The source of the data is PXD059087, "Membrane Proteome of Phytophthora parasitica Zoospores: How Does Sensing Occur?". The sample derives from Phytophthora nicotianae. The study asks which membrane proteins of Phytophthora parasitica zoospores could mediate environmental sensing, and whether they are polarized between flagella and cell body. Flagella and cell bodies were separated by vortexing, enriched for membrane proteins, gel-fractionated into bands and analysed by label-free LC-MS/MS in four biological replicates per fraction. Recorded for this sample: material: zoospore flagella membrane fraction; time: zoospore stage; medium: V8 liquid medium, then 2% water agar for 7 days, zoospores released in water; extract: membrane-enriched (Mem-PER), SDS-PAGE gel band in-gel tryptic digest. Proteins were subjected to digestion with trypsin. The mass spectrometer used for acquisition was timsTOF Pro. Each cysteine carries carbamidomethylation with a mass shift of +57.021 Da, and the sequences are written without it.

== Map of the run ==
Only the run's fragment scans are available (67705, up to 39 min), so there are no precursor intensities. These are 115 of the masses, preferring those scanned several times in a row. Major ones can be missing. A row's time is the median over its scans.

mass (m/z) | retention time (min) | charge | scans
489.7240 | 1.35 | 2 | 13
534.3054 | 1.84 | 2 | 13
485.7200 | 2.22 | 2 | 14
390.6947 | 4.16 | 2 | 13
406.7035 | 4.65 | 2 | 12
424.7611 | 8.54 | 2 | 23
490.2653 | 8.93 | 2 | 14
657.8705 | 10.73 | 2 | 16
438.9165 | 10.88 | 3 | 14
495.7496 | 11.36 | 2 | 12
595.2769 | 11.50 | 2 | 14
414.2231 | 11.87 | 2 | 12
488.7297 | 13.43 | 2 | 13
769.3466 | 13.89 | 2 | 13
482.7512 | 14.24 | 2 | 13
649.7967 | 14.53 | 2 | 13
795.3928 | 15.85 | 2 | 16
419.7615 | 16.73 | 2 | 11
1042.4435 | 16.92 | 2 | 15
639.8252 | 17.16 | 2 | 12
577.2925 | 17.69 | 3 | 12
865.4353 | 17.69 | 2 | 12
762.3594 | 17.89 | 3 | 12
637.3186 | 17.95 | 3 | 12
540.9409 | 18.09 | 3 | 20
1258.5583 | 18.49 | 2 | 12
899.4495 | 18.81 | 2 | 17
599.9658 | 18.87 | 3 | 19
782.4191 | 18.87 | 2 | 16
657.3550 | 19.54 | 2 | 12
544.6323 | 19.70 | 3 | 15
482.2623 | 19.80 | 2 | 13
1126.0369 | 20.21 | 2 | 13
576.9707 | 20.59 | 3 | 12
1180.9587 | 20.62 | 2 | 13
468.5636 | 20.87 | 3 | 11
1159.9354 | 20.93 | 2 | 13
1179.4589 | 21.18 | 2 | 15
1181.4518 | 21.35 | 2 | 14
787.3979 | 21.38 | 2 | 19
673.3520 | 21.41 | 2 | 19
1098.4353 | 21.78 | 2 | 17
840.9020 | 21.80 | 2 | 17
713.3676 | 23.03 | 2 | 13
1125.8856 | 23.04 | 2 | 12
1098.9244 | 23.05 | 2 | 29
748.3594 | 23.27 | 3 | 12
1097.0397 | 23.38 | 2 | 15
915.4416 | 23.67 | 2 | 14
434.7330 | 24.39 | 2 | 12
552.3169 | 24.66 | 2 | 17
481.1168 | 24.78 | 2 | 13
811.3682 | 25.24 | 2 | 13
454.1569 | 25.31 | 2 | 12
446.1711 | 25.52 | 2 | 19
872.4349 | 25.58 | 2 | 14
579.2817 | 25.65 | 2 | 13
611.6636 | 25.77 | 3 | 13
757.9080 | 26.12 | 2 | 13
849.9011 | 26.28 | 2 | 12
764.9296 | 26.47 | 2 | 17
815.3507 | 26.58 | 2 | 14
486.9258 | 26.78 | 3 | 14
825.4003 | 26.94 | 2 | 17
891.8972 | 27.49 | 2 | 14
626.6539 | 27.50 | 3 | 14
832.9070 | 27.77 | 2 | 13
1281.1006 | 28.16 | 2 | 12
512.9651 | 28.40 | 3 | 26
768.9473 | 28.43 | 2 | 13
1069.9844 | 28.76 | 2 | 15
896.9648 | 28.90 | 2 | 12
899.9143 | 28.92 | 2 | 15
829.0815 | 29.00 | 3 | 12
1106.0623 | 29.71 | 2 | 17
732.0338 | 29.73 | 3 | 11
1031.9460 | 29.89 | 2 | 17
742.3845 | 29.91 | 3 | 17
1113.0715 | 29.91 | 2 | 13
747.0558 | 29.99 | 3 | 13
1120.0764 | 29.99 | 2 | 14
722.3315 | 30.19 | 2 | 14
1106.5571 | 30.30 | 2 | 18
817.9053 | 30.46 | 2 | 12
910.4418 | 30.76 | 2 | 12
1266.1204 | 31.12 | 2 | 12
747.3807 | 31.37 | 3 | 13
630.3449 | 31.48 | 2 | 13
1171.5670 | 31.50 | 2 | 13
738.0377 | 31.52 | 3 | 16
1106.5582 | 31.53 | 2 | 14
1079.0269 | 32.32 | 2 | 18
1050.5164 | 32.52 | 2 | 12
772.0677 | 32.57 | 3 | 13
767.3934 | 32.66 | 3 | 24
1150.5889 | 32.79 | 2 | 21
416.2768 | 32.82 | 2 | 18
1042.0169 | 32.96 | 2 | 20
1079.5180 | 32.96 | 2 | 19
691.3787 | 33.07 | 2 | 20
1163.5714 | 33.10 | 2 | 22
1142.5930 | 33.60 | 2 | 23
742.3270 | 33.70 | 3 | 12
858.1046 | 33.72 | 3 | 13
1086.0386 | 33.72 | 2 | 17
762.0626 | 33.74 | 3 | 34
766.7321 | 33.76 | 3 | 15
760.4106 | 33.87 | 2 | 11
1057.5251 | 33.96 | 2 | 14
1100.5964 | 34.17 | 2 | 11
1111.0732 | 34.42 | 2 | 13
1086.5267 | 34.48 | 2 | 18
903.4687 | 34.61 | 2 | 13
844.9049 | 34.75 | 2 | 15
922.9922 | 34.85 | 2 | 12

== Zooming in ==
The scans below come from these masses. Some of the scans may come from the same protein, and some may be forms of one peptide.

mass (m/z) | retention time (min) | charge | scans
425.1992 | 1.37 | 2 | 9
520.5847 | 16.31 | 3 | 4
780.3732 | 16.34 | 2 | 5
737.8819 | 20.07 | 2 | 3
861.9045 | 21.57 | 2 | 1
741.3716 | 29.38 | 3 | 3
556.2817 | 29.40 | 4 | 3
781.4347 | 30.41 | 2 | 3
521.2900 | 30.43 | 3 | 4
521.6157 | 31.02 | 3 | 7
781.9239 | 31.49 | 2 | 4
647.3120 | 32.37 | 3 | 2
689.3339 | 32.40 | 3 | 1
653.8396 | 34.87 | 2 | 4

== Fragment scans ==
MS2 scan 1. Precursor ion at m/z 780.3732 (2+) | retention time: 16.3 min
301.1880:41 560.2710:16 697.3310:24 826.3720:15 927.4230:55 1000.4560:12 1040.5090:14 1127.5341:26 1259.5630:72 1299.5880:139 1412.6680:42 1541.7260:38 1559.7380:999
Candidates, best first:
* FIGDSITEHGSDPGK (confidence 0.99)
From: Isoamyl acetate-hydrolyzing esterase 1 (AM587_10002105, A0A0W8DC14)
Annotation: 301.1880 (y3), 560.2710 (y6), 697.3310 (y7), 826.3720 (y8), 927.4230 (y9), 1040.5090 (y10), 1127.5341 (y11), 1259.5630 (b12), 1299.5880 (y13), 1412.6680 (y14), 1559.7380 (p)

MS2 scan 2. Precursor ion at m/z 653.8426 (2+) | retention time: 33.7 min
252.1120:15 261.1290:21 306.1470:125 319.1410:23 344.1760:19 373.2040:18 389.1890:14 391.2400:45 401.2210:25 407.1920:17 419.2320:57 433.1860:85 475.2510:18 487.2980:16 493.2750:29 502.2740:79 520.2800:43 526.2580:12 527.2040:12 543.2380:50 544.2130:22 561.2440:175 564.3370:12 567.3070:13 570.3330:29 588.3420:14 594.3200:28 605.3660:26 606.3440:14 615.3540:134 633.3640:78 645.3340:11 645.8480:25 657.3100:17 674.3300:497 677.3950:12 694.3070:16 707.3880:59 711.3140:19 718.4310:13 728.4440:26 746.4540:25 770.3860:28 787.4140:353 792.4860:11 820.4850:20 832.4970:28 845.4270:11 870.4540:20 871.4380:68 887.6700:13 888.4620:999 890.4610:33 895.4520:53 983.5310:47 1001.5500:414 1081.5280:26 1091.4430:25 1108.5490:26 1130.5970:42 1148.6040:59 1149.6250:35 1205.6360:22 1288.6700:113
Candidates, best first:
* TGFITILQNHY (confidence 0.99)
From: Isoamyl acetate-hydrolyzing esterase 1 (AM587_10002105, A0A0W8DC14)
Annotation: 252.1120 (internal NH), 306.1470 (b3), 319.1410 (y2), 401.2210 (b4-H2O), 419.2320 (b4), 433.1860 (y3), 502.2740 (b5-H2O), 520.2800 (b5), 543.2380 (y4-H2O), 544.2130 (y4-NH3), 561.2440 (y4), 594.3200 (y10-H2O++), 605.3660 (a6), 615.3540 (b6-H2O), 633.3640 (b6), 645.3340 (p-NH3++), 674.3300 (y5), 728.4440 (b7-H2O), 746.4540 (b7), 770.3860 (y6-NH3), 787.4140 (y6), 870.4540 (y7-H2O), 871.4380 (y7-NH3), 888.4620 (y7), 983.5310 (y8-H2O), 1001.5500 (y8), 1130.5970 (y9-H2O), 1205.6360 (y10)

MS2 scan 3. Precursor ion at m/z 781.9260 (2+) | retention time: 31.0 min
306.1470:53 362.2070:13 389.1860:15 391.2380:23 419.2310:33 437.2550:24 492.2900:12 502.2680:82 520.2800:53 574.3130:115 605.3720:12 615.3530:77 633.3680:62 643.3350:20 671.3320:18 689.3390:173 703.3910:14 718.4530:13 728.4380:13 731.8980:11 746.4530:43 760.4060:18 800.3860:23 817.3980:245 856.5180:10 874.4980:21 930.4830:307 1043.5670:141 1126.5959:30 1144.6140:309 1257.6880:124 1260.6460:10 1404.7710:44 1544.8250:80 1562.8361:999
Relative to scan 2, the neutral mass is about 256.17 Da heavier. Recurring here: scan 2's b3, b4, b5, b6 and b7. Shifted by that mass: scan 2's y3 to 689.3390 (y5 here), y4 to 817.3980 (y6 here), y5 to 930.4830 (y7 here), y6 to 1043.5670 (y8 here), y7 to 1144.6140 (y9 here).
Candidates, best first:
* TGFITILQN(deam)HYVR (confidence 0.98)
From: Isoamyl acetate-hydrolyzing esterase 1 (AM587_10002105, A0A0W8DC14)
Annotation: 306.1470 (b3), 362.2070 (internal FIT), 391.2380 (a4), 419.2310 (b4), 437.2550 (y3), 502.2680 (b5-H2O), 520.2800 (b5), 574.3130 (y4), 605.3720 (a6), 615.3530 (b6-H2O), 633.3680 (b6), 689.3390 (y5), 718.4530 (a7), 728.4380 (b7-H2O), 746.4530 (b7), 817.3980 (y6), 874.4980 (b8), 930.4830 (y7), 1043.5670 (y8), 1126.5959 (b10), 1144.6140 (y9), 1257.6880 (y10), 1404.7710 (y11), 1562.8361 (p)

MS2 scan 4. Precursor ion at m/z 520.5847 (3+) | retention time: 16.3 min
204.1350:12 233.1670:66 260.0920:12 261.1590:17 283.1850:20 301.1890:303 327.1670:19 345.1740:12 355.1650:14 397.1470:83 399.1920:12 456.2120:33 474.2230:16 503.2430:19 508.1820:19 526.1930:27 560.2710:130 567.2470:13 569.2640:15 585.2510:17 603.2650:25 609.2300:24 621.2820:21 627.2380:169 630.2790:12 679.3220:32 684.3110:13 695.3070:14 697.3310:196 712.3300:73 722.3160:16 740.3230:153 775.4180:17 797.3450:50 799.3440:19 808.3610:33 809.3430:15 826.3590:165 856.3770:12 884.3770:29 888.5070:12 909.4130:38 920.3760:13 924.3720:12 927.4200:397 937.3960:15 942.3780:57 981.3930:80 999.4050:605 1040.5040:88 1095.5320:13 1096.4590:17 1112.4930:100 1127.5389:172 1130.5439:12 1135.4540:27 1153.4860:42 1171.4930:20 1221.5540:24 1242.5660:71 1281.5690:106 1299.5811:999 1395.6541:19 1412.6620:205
Same neutral mass as scan 1, in a different charge state and at about the same time. The peaks in common include that scan's y6, y7, y8, y9, y10, y11, y13 and y14.
Candidates, best first:
* FIGDSITEHGSDPGK (confidence 0.99)
From: Isoamyl acetate-hydrolyzing esterase 1 (AM587_10002105, A0A0W8DC14)
Annotation: 204.1350 (y2), 233.1670 (a2), 261.1590 (b2), 301.1890 (y3), 397.1470 (internal HGSD), 399.1920 (y4-NH3), 503.2430 (y5), 560.2710 (y6), 621.2820 (b12-H2O++), 630.2790 (b12++), 679.3220 (y7-H2O), 697.3310 (y7), 808.3610 (y8-H2O), 809.3430 (y8-NH3), 826.3590 (y8), 909.4130 (y9-H2O), 927.4200 (y9), 1040.5040 (y10), 1127.5389 (y11), 1242.5660 (y12), 1281.5690 (y13-H2O), 1299.5811 (y13), 1395.6541 (y14-NH3), 1412.6620 (y14)

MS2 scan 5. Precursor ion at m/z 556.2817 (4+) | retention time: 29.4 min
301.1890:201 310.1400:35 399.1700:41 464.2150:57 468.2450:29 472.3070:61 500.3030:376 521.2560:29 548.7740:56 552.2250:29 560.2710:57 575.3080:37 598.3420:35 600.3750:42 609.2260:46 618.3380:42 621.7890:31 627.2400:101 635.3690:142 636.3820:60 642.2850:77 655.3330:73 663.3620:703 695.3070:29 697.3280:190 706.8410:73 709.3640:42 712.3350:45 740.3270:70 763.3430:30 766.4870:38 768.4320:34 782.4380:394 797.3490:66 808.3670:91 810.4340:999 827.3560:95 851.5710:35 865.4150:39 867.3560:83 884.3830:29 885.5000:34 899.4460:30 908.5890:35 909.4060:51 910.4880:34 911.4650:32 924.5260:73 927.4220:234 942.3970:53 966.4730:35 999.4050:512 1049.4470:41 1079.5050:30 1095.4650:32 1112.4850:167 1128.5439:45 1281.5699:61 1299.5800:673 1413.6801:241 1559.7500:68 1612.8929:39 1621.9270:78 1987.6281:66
Compared with scan 4, the neutral mass is about 662.37 Da heavier. Shared peaks include scan 4's y3, y6, y7, y9 and y13.
Candidates, best first:
* RPVFYFIGDSITEHGSDPGK (confidence 0.90)
From: Isoamyl acetate-hydrolyzing esterase 1 (AM587_10002105, A0A0W8DC14)
Annotation: 301.1890 (y3), 464.2150 (y9++), 472.3070 (a4), 500.3030 (b4), 560.2710 (y6), 621.7890 (y12++), 635.3690 (a5), 663.3620 (b5), 697.3280 (y7), 706.8410 (y14++), 782.4380 (a6), 808.3670 (y8-H2O), 810.4340 (b6), 909.4060 (y9-H2O), 927.4220 (y9), 1281.5699 (y13-H2O), 1299.5800 (y13), 1559.7500 (y15)

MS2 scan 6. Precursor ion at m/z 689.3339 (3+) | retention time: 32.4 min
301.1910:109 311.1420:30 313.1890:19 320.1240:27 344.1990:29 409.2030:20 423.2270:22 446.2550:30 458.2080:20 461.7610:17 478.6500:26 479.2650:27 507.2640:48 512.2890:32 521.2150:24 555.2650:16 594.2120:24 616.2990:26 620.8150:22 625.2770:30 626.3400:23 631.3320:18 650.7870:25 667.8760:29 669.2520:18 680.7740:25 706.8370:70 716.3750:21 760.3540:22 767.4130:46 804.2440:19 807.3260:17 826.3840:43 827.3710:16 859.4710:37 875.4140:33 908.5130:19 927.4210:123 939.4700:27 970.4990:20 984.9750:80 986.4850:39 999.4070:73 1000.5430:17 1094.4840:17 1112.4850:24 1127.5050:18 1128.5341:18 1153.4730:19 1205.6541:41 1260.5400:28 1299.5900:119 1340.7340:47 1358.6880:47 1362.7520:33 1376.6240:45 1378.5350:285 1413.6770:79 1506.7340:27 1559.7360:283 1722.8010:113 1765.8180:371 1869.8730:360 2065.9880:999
Compared with scan 5, the neutral mass is about 156.12 Da lighter. The peaks in common include scan 5's y3, y9, y13, y14++ and y15.
Candidates, best first:
* PVFYFIGDSITEHGSDPGK (confidence 0.99)
From: Isoamyl acetate-hydrolyzing esterase 1 (AM587_10002105, A0A0W8DC14)
Annotation: 301.1910 (y3), 311.1420 (internal FY), 344.1990 (b3), 458.2080 (internal FYF), 479.2650 (a4), 507.2640 (b4), 555.2650 (y11-H2O++), 706.8370 (y14++), 767.4130 (b6), 826.3840 (y8), 927.4210 (y9), 939.4700 (b8), 984.9750 (y18++), 1299.5900 (y13), 1506.7340 (b13), 1559.7360 (y15), 1722.8010 (y16), 1765.8180 (b16), 1869.8730 (y17), 2065.9880 (p)

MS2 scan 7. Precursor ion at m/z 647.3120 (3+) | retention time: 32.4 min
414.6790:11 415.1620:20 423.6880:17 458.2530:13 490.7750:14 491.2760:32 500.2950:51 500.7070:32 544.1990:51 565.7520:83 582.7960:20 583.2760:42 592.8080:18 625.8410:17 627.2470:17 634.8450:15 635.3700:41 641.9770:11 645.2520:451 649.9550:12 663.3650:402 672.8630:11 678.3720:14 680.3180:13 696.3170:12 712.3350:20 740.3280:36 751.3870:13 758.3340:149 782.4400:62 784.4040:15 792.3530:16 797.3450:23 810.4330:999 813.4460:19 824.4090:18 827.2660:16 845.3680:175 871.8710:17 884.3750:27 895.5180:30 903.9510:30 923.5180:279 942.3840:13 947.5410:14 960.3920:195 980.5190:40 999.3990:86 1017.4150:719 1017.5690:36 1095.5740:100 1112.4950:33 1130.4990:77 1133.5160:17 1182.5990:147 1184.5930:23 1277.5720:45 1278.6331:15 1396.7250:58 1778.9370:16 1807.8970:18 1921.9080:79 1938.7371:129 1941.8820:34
Compared with scan 5, this peptide measures about 282.18 Da lighter. Shared peaks include that scan's b4, b5 and b6. Shifted by that mass, divided by the ion's charge: scan 5's y9 to 645.2520 (y6 here), y13 to 1017.4150 (y10 here), y14++ to 565.7520 (y11++ here), y15 to 1277.5720 (y12 here).
Candidates, best first:
* RPVFYFIGDSITEHGSD (confidence 0.99)
From: Isoamyl acetate-hydrolyzing esterase 1 (AM587_10002105, A0A0W8DC14)
Annotation: 415.1620 (y4), 490.7750 (b8++), 500.2950 (b4), 544.1990 (y5), 565.7520 (y11++), 582.7960 (b10-H2O++), 627.2470 (y6-H2O), 635.3700 (a5), 645.2520 (y6), 663.3650 (b5), 740.3280 (y7-H2O), 758.3340 (y7), 782.4400 (a6), 810.4330 (b6), 845.3680 (y8), 895.5180 (a7), 903.9510 (b16++), 923.5180 (b7), 942.3840 (y9-H2O), 960.3920 (y9), 999.3990 (y10-H2O), 1017.4150 (y10), 1095.5740 (b9), 1112.4950 (y11-H2O), 1130.4990 (y11), 1182.5990 (b10), 1277.5720 (y12), 1396.7250 (b12)

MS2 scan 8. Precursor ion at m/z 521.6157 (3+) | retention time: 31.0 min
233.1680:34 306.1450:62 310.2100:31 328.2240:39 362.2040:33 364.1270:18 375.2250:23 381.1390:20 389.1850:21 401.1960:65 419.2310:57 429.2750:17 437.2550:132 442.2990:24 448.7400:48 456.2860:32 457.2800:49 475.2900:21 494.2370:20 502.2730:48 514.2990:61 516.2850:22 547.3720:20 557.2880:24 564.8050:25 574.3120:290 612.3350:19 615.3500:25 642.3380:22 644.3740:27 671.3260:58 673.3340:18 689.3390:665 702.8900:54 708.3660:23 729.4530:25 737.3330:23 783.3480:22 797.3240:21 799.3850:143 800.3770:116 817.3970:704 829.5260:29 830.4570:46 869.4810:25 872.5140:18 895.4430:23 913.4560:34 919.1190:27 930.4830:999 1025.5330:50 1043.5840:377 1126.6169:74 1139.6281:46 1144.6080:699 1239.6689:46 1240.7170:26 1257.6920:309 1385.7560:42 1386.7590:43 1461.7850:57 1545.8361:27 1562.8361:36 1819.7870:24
The same neutral mass as scan 3, at another charge and at about the same time. Shared peaks include that scan's y3, y4, y5, y6, y7, y8, y9 and y10.
Candidates, best first:
* TGFITILQN(deam)HYVR (confidence 0.98)
From: Isoamyl acetate-hydrolyzing esterase 1 (AM587_10002105, A0A0W8DC14)
Annotation: 306.1450 (b3), 328.2240 (internal ITI), 419.2310 (b4), 437.2550 (y3), 456.2860 (internal TILQ), 475.2900 (internal FITI), 494.2370 (internal LQN(deam)H), 502.2730 (b5-H2O), 557.2880 (y4-NH3), 574.3120 (y4), 615.3500 (b6-H2O), 689.3390 (y5), 702.8900 (y11++), 800.3770 (y6-NH3), 817.3970 (y6), 913.4560 (y7-NH3), 930.4830 (y7), 1043.5840 (y8), 1126.6169 (y9-H2O), 1144.6080 (y9), 1239.6689 (y10-H2O), 1257.6920 (y10), 1386.7590 (y11-H2O), 1461.7850 (y12), 1562.8361 (p)

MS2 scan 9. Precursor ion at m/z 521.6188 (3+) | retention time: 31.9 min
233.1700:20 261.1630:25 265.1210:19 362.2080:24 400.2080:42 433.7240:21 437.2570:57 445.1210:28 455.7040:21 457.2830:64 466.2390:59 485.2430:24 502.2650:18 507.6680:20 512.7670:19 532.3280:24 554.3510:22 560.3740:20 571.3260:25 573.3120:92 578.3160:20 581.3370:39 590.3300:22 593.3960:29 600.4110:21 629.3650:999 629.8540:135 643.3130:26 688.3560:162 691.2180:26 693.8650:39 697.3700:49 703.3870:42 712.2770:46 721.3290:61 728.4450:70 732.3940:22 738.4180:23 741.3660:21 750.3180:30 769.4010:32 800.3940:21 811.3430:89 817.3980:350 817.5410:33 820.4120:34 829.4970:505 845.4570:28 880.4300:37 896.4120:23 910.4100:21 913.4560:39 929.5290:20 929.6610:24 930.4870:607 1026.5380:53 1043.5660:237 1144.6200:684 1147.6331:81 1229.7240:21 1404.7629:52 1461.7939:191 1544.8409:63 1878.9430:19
Same neutral mass as scan 3, at another charge. A modification may sit on another residue here, which would move the fragments between the two sites. Recurring here: that scan's y3, y6, y7, y8, y9 and y11.
Candidates, best first:
* TGFITILQ(deam)NHYVR (confidence 0.99)
From: Isoamyl acetate-hydrolyzing esterase 1 (AM587_10002105, A0A0W8DC14)
Annotation: 261.1630 (internal FI), 362.2080 (internal FIT), 437.2570 (y3), 502.2650 (b5-H2O), 629.3650 (y10++), 688.3560 (y5), 728.4450 (b7-H2O), 817.3980 (y6), 913.4560 (y7-NH3), 930.4870 (y7), 1026.5380 (y8-NH3), 1043.5660 (y8), 1144.6200 (y9), 1404.7629 (y11), 1461.7939 (y12)

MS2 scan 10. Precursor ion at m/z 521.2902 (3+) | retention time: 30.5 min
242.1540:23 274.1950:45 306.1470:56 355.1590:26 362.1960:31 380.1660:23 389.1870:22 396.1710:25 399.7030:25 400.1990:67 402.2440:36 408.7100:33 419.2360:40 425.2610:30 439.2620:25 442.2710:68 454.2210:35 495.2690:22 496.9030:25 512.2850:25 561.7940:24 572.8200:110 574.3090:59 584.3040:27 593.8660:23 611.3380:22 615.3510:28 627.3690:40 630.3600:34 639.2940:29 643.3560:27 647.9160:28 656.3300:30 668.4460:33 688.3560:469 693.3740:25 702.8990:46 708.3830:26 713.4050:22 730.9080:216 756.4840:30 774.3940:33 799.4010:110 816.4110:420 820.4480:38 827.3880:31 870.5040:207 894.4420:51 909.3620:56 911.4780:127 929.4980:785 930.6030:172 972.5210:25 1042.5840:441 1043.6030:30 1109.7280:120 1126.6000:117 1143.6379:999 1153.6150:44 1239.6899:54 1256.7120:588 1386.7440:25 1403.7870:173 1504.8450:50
Relative to scan 8, this peptide measures about 0.98 Da lighter. The peaks in common include that scan's b3, b4 and y4. Moved by the same mass: scan 8's y5 to 688.3560, y6 to 816.4110, y7 to 929.4980, y8 to 1042.5840, y9 to 1143.6379.
Candidates, best first:
* TGFITILQNHYVR (confidence 0.99)
From: Isoamyl acetate-hydrolyzing esterase 1 (AM587_10002105, A0A0W8DC14)
Annotation: 306.1470 (b3), 400.1990 (y6-NH3++), 408.7100 (y6++), 419.2360 (b4), 574.3090 (y4), 615.3510 (b6-H2O), 688.3560 (y5), 730.9080 (y12++), 816.4110 (y6), 929.4980 (y7), 1042.5840 (y8), 1126.6000 (y9-NH3), 1143.6379 (y9), 1239.6899 (y10-NH3), 1256.7120 (y10), 1386.7440 (y11-NH3), 1403.7870 (y11)

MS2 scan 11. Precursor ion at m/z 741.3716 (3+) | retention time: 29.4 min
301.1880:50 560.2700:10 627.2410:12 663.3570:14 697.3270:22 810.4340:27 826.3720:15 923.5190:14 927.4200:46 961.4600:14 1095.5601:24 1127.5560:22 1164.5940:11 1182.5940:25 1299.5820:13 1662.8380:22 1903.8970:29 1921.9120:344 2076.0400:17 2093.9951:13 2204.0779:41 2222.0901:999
Same neutral mass as scan 5, at another charge and at about the same time. Recurring here: that scan's b5, b6, y3, y6, y7, y9 and y13.
Candidates, best first:
* RPVFYFIGDSITEHGSDPGK (confidence 0.99)
From: Isoamyl acetate-hydrolyzing esterase 1 (AM587_10002105, A0A0W8DC14)
Annotation: 301.1880 (y3), 560.2700 (y6), 663.3570 (b5), 697.3270 (y7), 810.4340 (b6), 826.3720 (y8), 923.5190 (b7), 927.4200 (y9), 961.4600 (b17++), 1095.5601 (b9), 1164.5940 (b10-H2O), 1182.5940 (b10), 1299.5820 (y13), 1662.8380 (b14), 1903.8970 (b17-H2O), 1921.9120 (b17), 2222.0901 (p)

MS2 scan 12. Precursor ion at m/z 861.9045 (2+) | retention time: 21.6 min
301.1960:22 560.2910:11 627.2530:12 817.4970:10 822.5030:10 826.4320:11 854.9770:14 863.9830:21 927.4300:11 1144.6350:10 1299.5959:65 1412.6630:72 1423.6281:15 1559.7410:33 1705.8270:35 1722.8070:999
Compared with scan 4, the neutral mass is about 163.06 Da heavier. Recurring here: scan 4's y9, y13 and y14.
Candidates, best first:
* YFIGDSITEHGSDPGK (confidence 0.85)
From: Isoamyl acetate-hydrolyzing esterase 1 (AM587_10002105, A0A0W8DC14)
Annotation: 927.4300 (y9), 1299.5959 (y13), 1412.6630 (y14), 1559.7410 (y15), 1722.8070 (p)

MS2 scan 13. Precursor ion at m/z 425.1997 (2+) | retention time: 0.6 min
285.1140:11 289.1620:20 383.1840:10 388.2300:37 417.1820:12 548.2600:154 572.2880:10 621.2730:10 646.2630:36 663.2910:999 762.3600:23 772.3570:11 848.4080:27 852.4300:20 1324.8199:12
Candidates, best first:
* SVDCVNR (confidence 0.99)
From: Isoamyl acetate-hydrolyzing esterase 1 (AM587_10002105, A0A0W8DC14)
Annotation: 289.1620 (y2), 388.2300 (y3), 548.2600 (y4), 646.2630 (y5-NH3), 663.2910 (y5), 762.3600 (y6)

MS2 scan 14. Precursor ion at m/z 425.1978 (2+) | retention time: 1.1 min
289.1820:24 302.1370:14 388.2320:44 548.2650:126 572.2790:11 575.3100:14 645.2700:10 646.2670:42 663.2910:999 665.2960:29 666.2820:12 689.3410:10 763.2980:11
Same precursor as scan 13. The peaks in common include scan 13's y3, y4 and y5.
Candidates, best first:
* SVDCVNR (confidence 0.99)
From: Isoamyl acetate-hydrolyzing esterase 1 (AM587_10002105, A0A0W8DC14)
Annotation: 302.1370 (b3), 388.2320 (y3), 548.2650 (y4), 645.2700 (y5-H2O), 646.2670 (y5-NH3), 663.2910 (y5)

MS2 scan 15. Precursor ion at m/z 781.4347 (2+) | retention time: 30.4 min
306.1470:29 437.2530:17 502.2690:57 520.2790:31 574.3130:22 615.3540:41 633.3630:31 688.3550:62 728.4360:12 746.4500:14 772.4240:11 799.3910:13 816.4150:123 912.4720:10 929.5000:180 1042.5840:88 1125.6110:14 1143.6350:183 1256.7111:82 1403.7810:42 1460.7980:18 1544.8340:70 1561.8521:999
The same neutral mass as scan 10, at another charge and at about the same time. Shared peaks include scan 10's y4, y5, y6, y7, y8, y9, y10 and y11.
Candidates, best first:
* TGFITILQNHYVR (confidence 0.99)
From: Isoamyl acetate-hydrolyzing esterase 1 (AM587_10002105, A0A0W8DC14)
Annotation: 306.1470 (b3), 437.2530 (y3), 502.2690 (b5-H2O), 520.2790 (b5), 574.3130 (y4), 615.3540 (b6-H2O), 633.3630 (b6), 688.3550 (y5), 728.4360 (b7-H2O), 746.4500 (b7), 772.4240 (p-H2O++), 799.3910 (y6-NH3), 816.4150 (y6), 912.4720 (y7-NH3), 929.5000 (y7), 1042.5840 (y8), 1125.6110 (b10), 1143.6350 (y9), 1256.7111 (y10), 1403.7810 (y11), 1460.7980 (y12), 1561.8521 (p)

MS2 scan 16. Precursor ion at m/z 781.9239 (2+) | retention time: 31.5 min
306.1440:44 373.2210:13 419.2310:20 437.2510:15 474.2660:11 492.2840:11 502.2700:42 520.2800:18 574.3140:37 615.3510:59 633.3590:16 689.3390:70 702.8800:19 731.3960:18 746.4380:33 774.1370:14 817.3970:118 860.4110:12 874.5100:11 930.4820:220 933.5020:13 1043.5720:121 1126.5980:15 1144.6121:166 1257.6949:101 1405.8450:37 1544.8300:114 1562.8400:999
Same neutral mass as scan 9, at another charge and at about the same time. A modification may sit on another residue here, which would move the fragments between the two sites. Shared peaks include that scan's y3, y6, y7, y8 and y9.
Candidates, best first:
* TGFITILQN(deam)HYVR (confidence 0.98)
From: Isoamyl acetate-hydrolyzing esterase 1 (AM587_10002105, A0A0W8DC14)
Annotation: 306.1440 (b3), 419.2310 (b4), 437.2510 (y3), 492.2840 (a5), 502.2700 (b5-H2O), 520.2800 (b5), 574.3140 (y4), 615.3510 (b6-H2O), 633.3590 (b6), 689.3390 (y5), 702.8800 (y11++), 731.3960 (y12++), 746.4380 (b7), 817.3970 (y6), 874.5100 (b8), 930.4820 (y7), 1043.5720 (y8), 1126.5980 (b10), 1144.6121 (y9), 1257.6949 (y10), 1562.8400 (p)

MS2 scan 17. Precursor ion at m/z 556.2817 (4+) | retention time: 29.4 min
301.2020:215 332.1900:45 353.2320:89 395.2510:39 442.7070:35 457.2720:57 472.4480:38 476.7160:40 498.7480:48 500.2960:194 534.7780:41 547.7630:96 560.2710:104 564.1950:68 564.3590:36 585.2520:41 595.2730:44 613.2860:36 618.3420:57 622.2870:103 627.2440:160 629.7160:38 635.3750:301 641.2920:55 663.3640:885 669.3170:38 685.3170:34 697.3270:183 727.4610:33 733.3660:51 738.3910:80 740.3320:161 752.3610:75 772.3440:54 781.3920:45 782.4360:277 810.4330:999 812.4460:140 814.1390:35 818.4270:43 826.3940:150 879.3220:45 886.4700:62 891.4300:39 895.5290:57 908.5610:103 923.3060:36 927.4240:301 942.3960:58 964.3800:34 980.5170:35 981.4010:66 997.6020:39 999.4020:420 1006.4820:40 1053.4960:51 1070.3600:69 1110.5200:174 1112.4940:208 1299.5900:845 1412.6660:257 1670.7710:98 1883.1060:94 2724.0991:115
The same precursor as scan 5 and at about the same time. Shared peaks include scan 5's b4, b5, b6, y6, y7, y9 and y13.
Candidates, best first:
* RPVFYFIGDSITEHGSDPGK (confidence 0.90)
From: Isoamyl acetate-hydrolyzing esterase 1 (AM587_10002105, A0A0W8DC14)
Annotation: 332.1900 (b5++), 353.2320 (b3), 500.2960 (b4), 560.2710 (y6), 641.2920 (y13-H2O++), 663.3640 (b5), 697.3270 (y7), 782.4360 (a6), 810.4330 (b6), 927.4240 (y9), 1110.5200 (y11-NH3), 1299.5900 (y13), 1412.6660 (y14)

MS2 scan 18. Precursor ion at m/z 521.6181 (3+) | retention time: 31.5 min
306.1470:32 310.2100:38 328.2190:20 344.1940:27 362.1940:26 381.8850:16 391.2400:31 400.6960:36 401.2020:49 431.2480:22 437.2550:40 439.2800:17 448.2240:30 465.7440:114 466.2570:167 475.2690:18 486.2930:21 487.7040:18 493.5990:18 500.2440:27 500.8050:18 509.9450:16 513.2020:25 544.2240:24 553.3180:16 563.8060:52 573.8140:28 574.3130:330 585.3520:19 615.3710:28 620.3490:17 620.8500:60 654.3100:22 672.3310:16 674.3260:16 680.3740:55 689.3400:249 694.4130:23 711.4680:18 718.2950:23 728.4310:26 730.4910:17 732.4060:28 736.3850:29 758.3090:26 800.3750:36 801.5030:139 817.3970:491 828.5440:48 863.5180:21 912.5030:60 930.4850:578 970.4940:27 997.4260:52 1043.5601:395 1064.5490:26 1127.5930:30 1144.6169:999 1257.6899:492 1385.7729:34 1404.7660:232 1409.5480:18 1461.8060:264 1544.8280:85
Same neutral mass as scan 16, at another charge and at about the same time. The peaks in common include that scan's y3, y4, y5, y6, y7, y8, y9 and y10.
Candidates, best first:
* TGFITILQN(deam)HYVR (confidence 0.98)
From: Isoamyl acetate-hydrolyzing esterase 1 (AM587_10002105, A0A0W8DC14)
Annotation: 306.1470 (b3), 400.6960 (y6-NH3++), 437.2550 (y3), 465.7440 (y7++), 563.8060 (b10++), 574.3130 (y4), 620.3490 (y10-H2O++), 620.8500 (y10-NH3++), 689.3400 (y5), 728.4310 (b7-H2O), 800.3750 (y6-NH3), 817.3970 (y6), 930.4850 (y7), 1043.5601 (y8), 1127.5930 (y9-NH3), 1144.6169 (y9), 1257.6899 (y10), 1404.7660 (y11), 1461.8060 (y12)

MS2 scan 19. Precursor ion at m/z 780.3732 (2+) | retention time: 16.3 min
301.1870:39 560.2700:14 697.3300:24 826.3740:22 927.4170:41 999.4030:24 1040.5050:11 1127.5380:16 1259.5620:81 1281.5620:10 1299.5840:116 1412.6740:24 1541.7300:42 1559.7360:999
Same precursor as scan 1 and at about the same time. Recurring here: that scan's y6, y7, y8, y9, y10, y11, y13 and y14.
Candidates, best first:
* FIGDSITEHGSDPGK (confidence 0.99)
From: Isoamyl acetate-hydrolyzing esterase 1 (AM587_10002105, A0A0W8DC14)
Annotation: 301.1870 (y3), 560.2700 (y6), 697.3300 (y7), 826.3740 (y8), 927.4170 (y9), 1040.5050 (y10), 1127.5380 (y11), 1259.5620 (b12), 1299.5840 (y13), 1412.6740 (y14), 1559.7360 (p)

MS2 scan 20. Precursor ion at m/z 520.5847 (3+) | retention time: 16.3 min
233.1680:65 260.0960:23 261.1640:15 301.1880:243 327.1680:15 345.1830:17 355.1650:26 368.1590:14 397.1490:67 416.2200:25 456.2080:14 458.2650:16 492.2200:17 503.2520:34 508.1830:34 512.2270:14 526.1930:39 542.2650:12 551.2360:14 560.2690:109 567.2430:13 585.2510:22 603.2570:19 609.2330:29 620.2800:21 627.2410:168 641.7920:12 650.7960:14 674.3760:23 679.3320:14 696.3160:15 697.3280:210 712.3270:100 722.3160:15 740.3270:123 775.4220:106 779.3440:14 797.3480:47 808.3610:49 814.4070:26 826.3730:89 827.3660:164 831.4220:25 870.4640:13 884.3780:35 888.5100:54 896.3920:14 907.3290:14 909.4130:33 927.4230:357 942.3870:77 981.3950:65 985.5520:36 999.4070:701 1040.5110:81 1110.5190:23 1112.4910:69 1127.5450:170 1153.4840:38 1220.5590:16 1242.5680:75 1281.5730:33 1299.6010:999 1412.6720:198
The same precursor as scan 4 and at about the same time. Recurring here: that scan's y7, y8, y9, y10, y11, y12, y13 and y14.
Candidates, best first:
* FIGDSITEHGSDPGK (confidence 0.99)
From: Isoamyl acetate-hydrolyzing esterase 1 (AM587_10002105, A0A0W8DC14)
Annotation: 233.1680 (a2), 261.1640 (b2), 301.1880 (y3), 368.1590 (internal TEH), 397.1490 (internal HGSD), 416.2200 (y4), 503.2520 (y5), 542.2650 (y6-H2O), 560.2690 (y6), 641.7920 (y13-NH3++), 679.3320 (y7-H2O), 697.3280 (y7), 808.3610 (y8-H2O), 826.3730 (y8), 909.4130 (y9-H2O), 927.4230 (y9), 1040.5110 (y10), 1110.5190 (y11-NH3), 1127.5450 (y11), 1242.5680 (y12), 1281.5730 (y13-H2O), 1299.6010 (y13), 1412.6720 (y14)

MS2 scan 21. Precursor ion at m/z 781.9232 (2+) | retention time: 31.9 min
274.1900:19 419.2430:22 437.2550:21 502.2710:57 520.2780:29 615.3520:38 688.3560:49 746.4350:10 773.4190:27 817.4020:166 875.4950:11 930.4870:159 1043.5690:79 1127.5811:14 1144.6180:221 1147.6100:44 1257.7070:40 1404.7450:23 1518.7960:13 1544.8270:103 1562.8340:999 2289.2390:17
Same neutral mass as scan 18, in a different charge state and at about the same time. A modification may sit on another residue here, which would move the fragments between the two sites. The peaks in common include scan 18's y3, y6, y7, y8, y9 and y10.
Candidates, best first:
* TGFITILQ(deam)NHYVR (confidence 0.99)
From: Isoamyl acetate-hydrolyzing esterase 1 (AM587_10002105, A0A0W8DC14)
Annotation: 274.1900 (y2), 419.2430 (y3-H2O), 437.2550 (y3), 502.2710 (b5-H2O), 520.2780 (b5), 615.3520 (b6-H2O), 688.3560 (y5), 773.4190 (p-NH3++), 817.4020 (y6), 875.4950 (b8), 930.4870 (y7), 1043.5690 (y8), 1127.5811 (y9-NH3), 1144.6180 (y9), 1257.7070 (y10), 1562.8340 (p)

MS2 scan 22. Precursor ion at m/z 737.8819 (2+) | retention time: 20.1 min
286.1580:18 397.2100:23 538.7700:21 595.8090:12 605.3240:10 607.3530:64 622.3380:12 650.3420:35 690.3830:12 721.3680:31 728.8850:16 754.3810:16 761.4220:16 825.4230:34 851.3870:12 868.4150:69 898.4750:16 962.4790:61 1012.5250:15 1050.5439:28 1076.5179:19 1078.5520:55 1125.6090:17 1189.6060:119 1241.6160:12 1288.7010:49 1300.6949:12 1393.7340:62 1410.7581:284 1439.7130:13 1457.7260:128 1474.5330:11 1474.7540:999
Candidates, best first:
* WVLNHAM(ox)PIYSK (confidence 0.99)
From: Isoamyl acetate-hydrolyzing esterase 1 (AM587_10002105, A0A0W8DC14)
Annotation: 286.1580 (b2), 397.2100 (y3), 538.7700 (y9++), 607.3530 (y5), 650.3420 (b5), 690.3830 (y6-CH4SO), 728.8850 (p-H2O++), 754.3810 (y6), 761.4220 (y7-CH4SO), 825.4230 (y7), 851.3870 (b7-NH3), 868.4150 (b7), 898.4750 (y8-CH4SO), 962.4790 (y8), 1012.5250 (y9-CH4SO), 1076.5179 (y9), 1078.5520 (b9), 1125.6090 (y10-CH4SO), 1189.6060 (y10), 1241.6160 (b10), 1474.7540 (p)

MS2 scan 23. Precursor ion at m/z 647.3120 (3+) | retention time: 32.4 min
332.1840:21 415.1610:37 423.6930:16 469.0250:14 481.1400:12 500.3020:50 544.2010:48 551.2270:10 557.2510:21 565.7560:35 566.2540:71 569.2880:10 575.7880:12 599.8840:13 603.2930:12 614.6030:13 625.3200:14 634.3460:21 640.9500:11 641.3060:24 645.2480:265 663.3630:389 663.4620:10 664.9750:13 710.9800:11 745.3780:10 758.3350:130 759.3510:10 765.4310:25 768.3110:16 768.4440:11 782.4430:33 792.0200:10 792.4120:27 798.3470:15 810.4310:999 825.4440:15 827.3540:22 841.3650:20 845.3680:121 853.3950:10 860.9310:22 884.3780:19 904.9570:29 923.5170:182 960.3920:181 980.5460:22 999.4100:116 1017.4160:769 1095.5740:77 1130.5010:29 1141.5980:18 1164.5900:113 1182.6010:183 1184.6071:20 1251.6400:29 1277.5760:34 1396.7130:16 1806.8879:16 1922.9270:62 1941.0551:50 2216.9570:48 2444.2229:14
The same precursor as scan 7 and at about the same time. Recurring here: scan 7's y6, y7, y8, y9, y10, y11, y11++ and y12.
Candidates, best first:
* RPVFYFIGDSITEHGSD (confidence 0.99)
From: Isoamyl acetate-hydrolyzing esterase 1 (AM587_10002105, A0A0W8DC14)
Annotation: 332.1840 (b5++), 415.1610 (y4), 500.3020 (b4), 544.2010 (y5), 565.7560 (y11++), 641.3060 (p-H2O+++), 645.2480 (y6), 663.3630 (b5), 758.3350 (y7), 782.4430 (a6), 792.4120 (b6-H2O), 810.4310 (b6), 827.3540 (y8-H2O), 845.3680 (y8), 923.5170 (b7), 960.3920 (y9), 980.5460 (b8), 999.4100 (y10-H2O), 1017.4160 (y10), 1095.5740 (b9), 1130.5010 (y11), 1164.5900 (b10-H2O), 1182.6010 (b10), 1277.5760 (y12), 1396.7130 (b12), 1806.8879 (b16)

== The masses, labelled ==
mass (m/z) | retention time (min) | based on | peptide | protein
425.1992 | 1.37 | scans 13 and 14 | SVDCVNR | Isoamyl acetate-hydrolyzing esterase 1 (A0A0W8DC14)
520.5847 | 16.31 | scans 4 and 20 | FIGDSITEHGSDPGK | Isoamyl acetate-hydrolyzing esterase 1 (A0A0W8DC14)
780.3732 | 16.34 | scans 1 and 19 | FIGDSITEHGSDPGK | Isoamyl acetate-hydrolyzing esterase 1 (A0A0W8DC14)
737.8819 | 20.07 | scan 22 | WVLNHAM(ox)PIYSK | Isoamyl acetate-hydrolyzing esterase 1 (A0A0W8DC14)
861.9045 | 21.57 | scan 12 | YFIGDSITEHGSDPGK | Isoamyl acetate-hydrolyzing esterase 1 (A0A0W8DC14)
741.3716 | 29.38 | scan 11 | RPVFYFIGDSITEHGSDPGK | Isoamyl acetate-hydrolyzing esterase 1 (A0A0W8DC14)
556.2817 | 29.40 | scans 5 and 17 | RPVFYFIGDSITEHGSDPGK | Isoamyl acetate-hydrolyzing esterase 1 (A0A0W8DC14)
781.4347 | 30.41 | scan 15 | TGFITILQNHYVR | Isoamyl acetate-hydrolyzing esterase 1 (A0A0W8DC14)
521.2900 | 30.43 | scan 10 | TGFITILQNHYVR | Isoamyl acetate-hydrolyzing esterase 1 (A0A0W8DC14)
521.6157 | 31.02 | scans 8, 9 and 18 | TGFITILQ(deam)NHYVR | Isoamyl acetate-hydrolyzing esterase 1 (A0A0W8DC14)
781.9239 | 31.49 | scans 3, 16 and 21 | TGFITILQ(deam)NHYVR | Isoamyl acetate-hydrolyzing esterase 1 (A0A0W8DC14)
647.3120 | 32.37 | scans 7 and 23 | RPVFYFIGDSITEHGSD | Isoamyl acetate-hydrolyzing esterase 1 (A0A0W8DC14)
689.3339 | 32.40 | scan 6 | PVFYFIGDSITEHGSDPGK | Isoamyl acetate-hydrolyzing esterase 1 (A0A0W8DC14)
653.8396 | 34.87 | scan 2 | TGFITILQNHY | Isoamyl acetate-hydrolyzing esterase 1 (A0A0W8DC14)

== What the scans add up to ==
- Scans 1, 2, 3, 4, 5, 6, 7, 8, 9, 10, 11, 12, 13, 14, 15, 16, 17, 18, 19, 20, 21, 22 and 23: 9 peptides of Isoamyl acetate-hydrolyzing esterase 1 (AM587_10002105, A0A0W8DC14). These scans cover residues 45-84 and 93-104 of its 282 residues.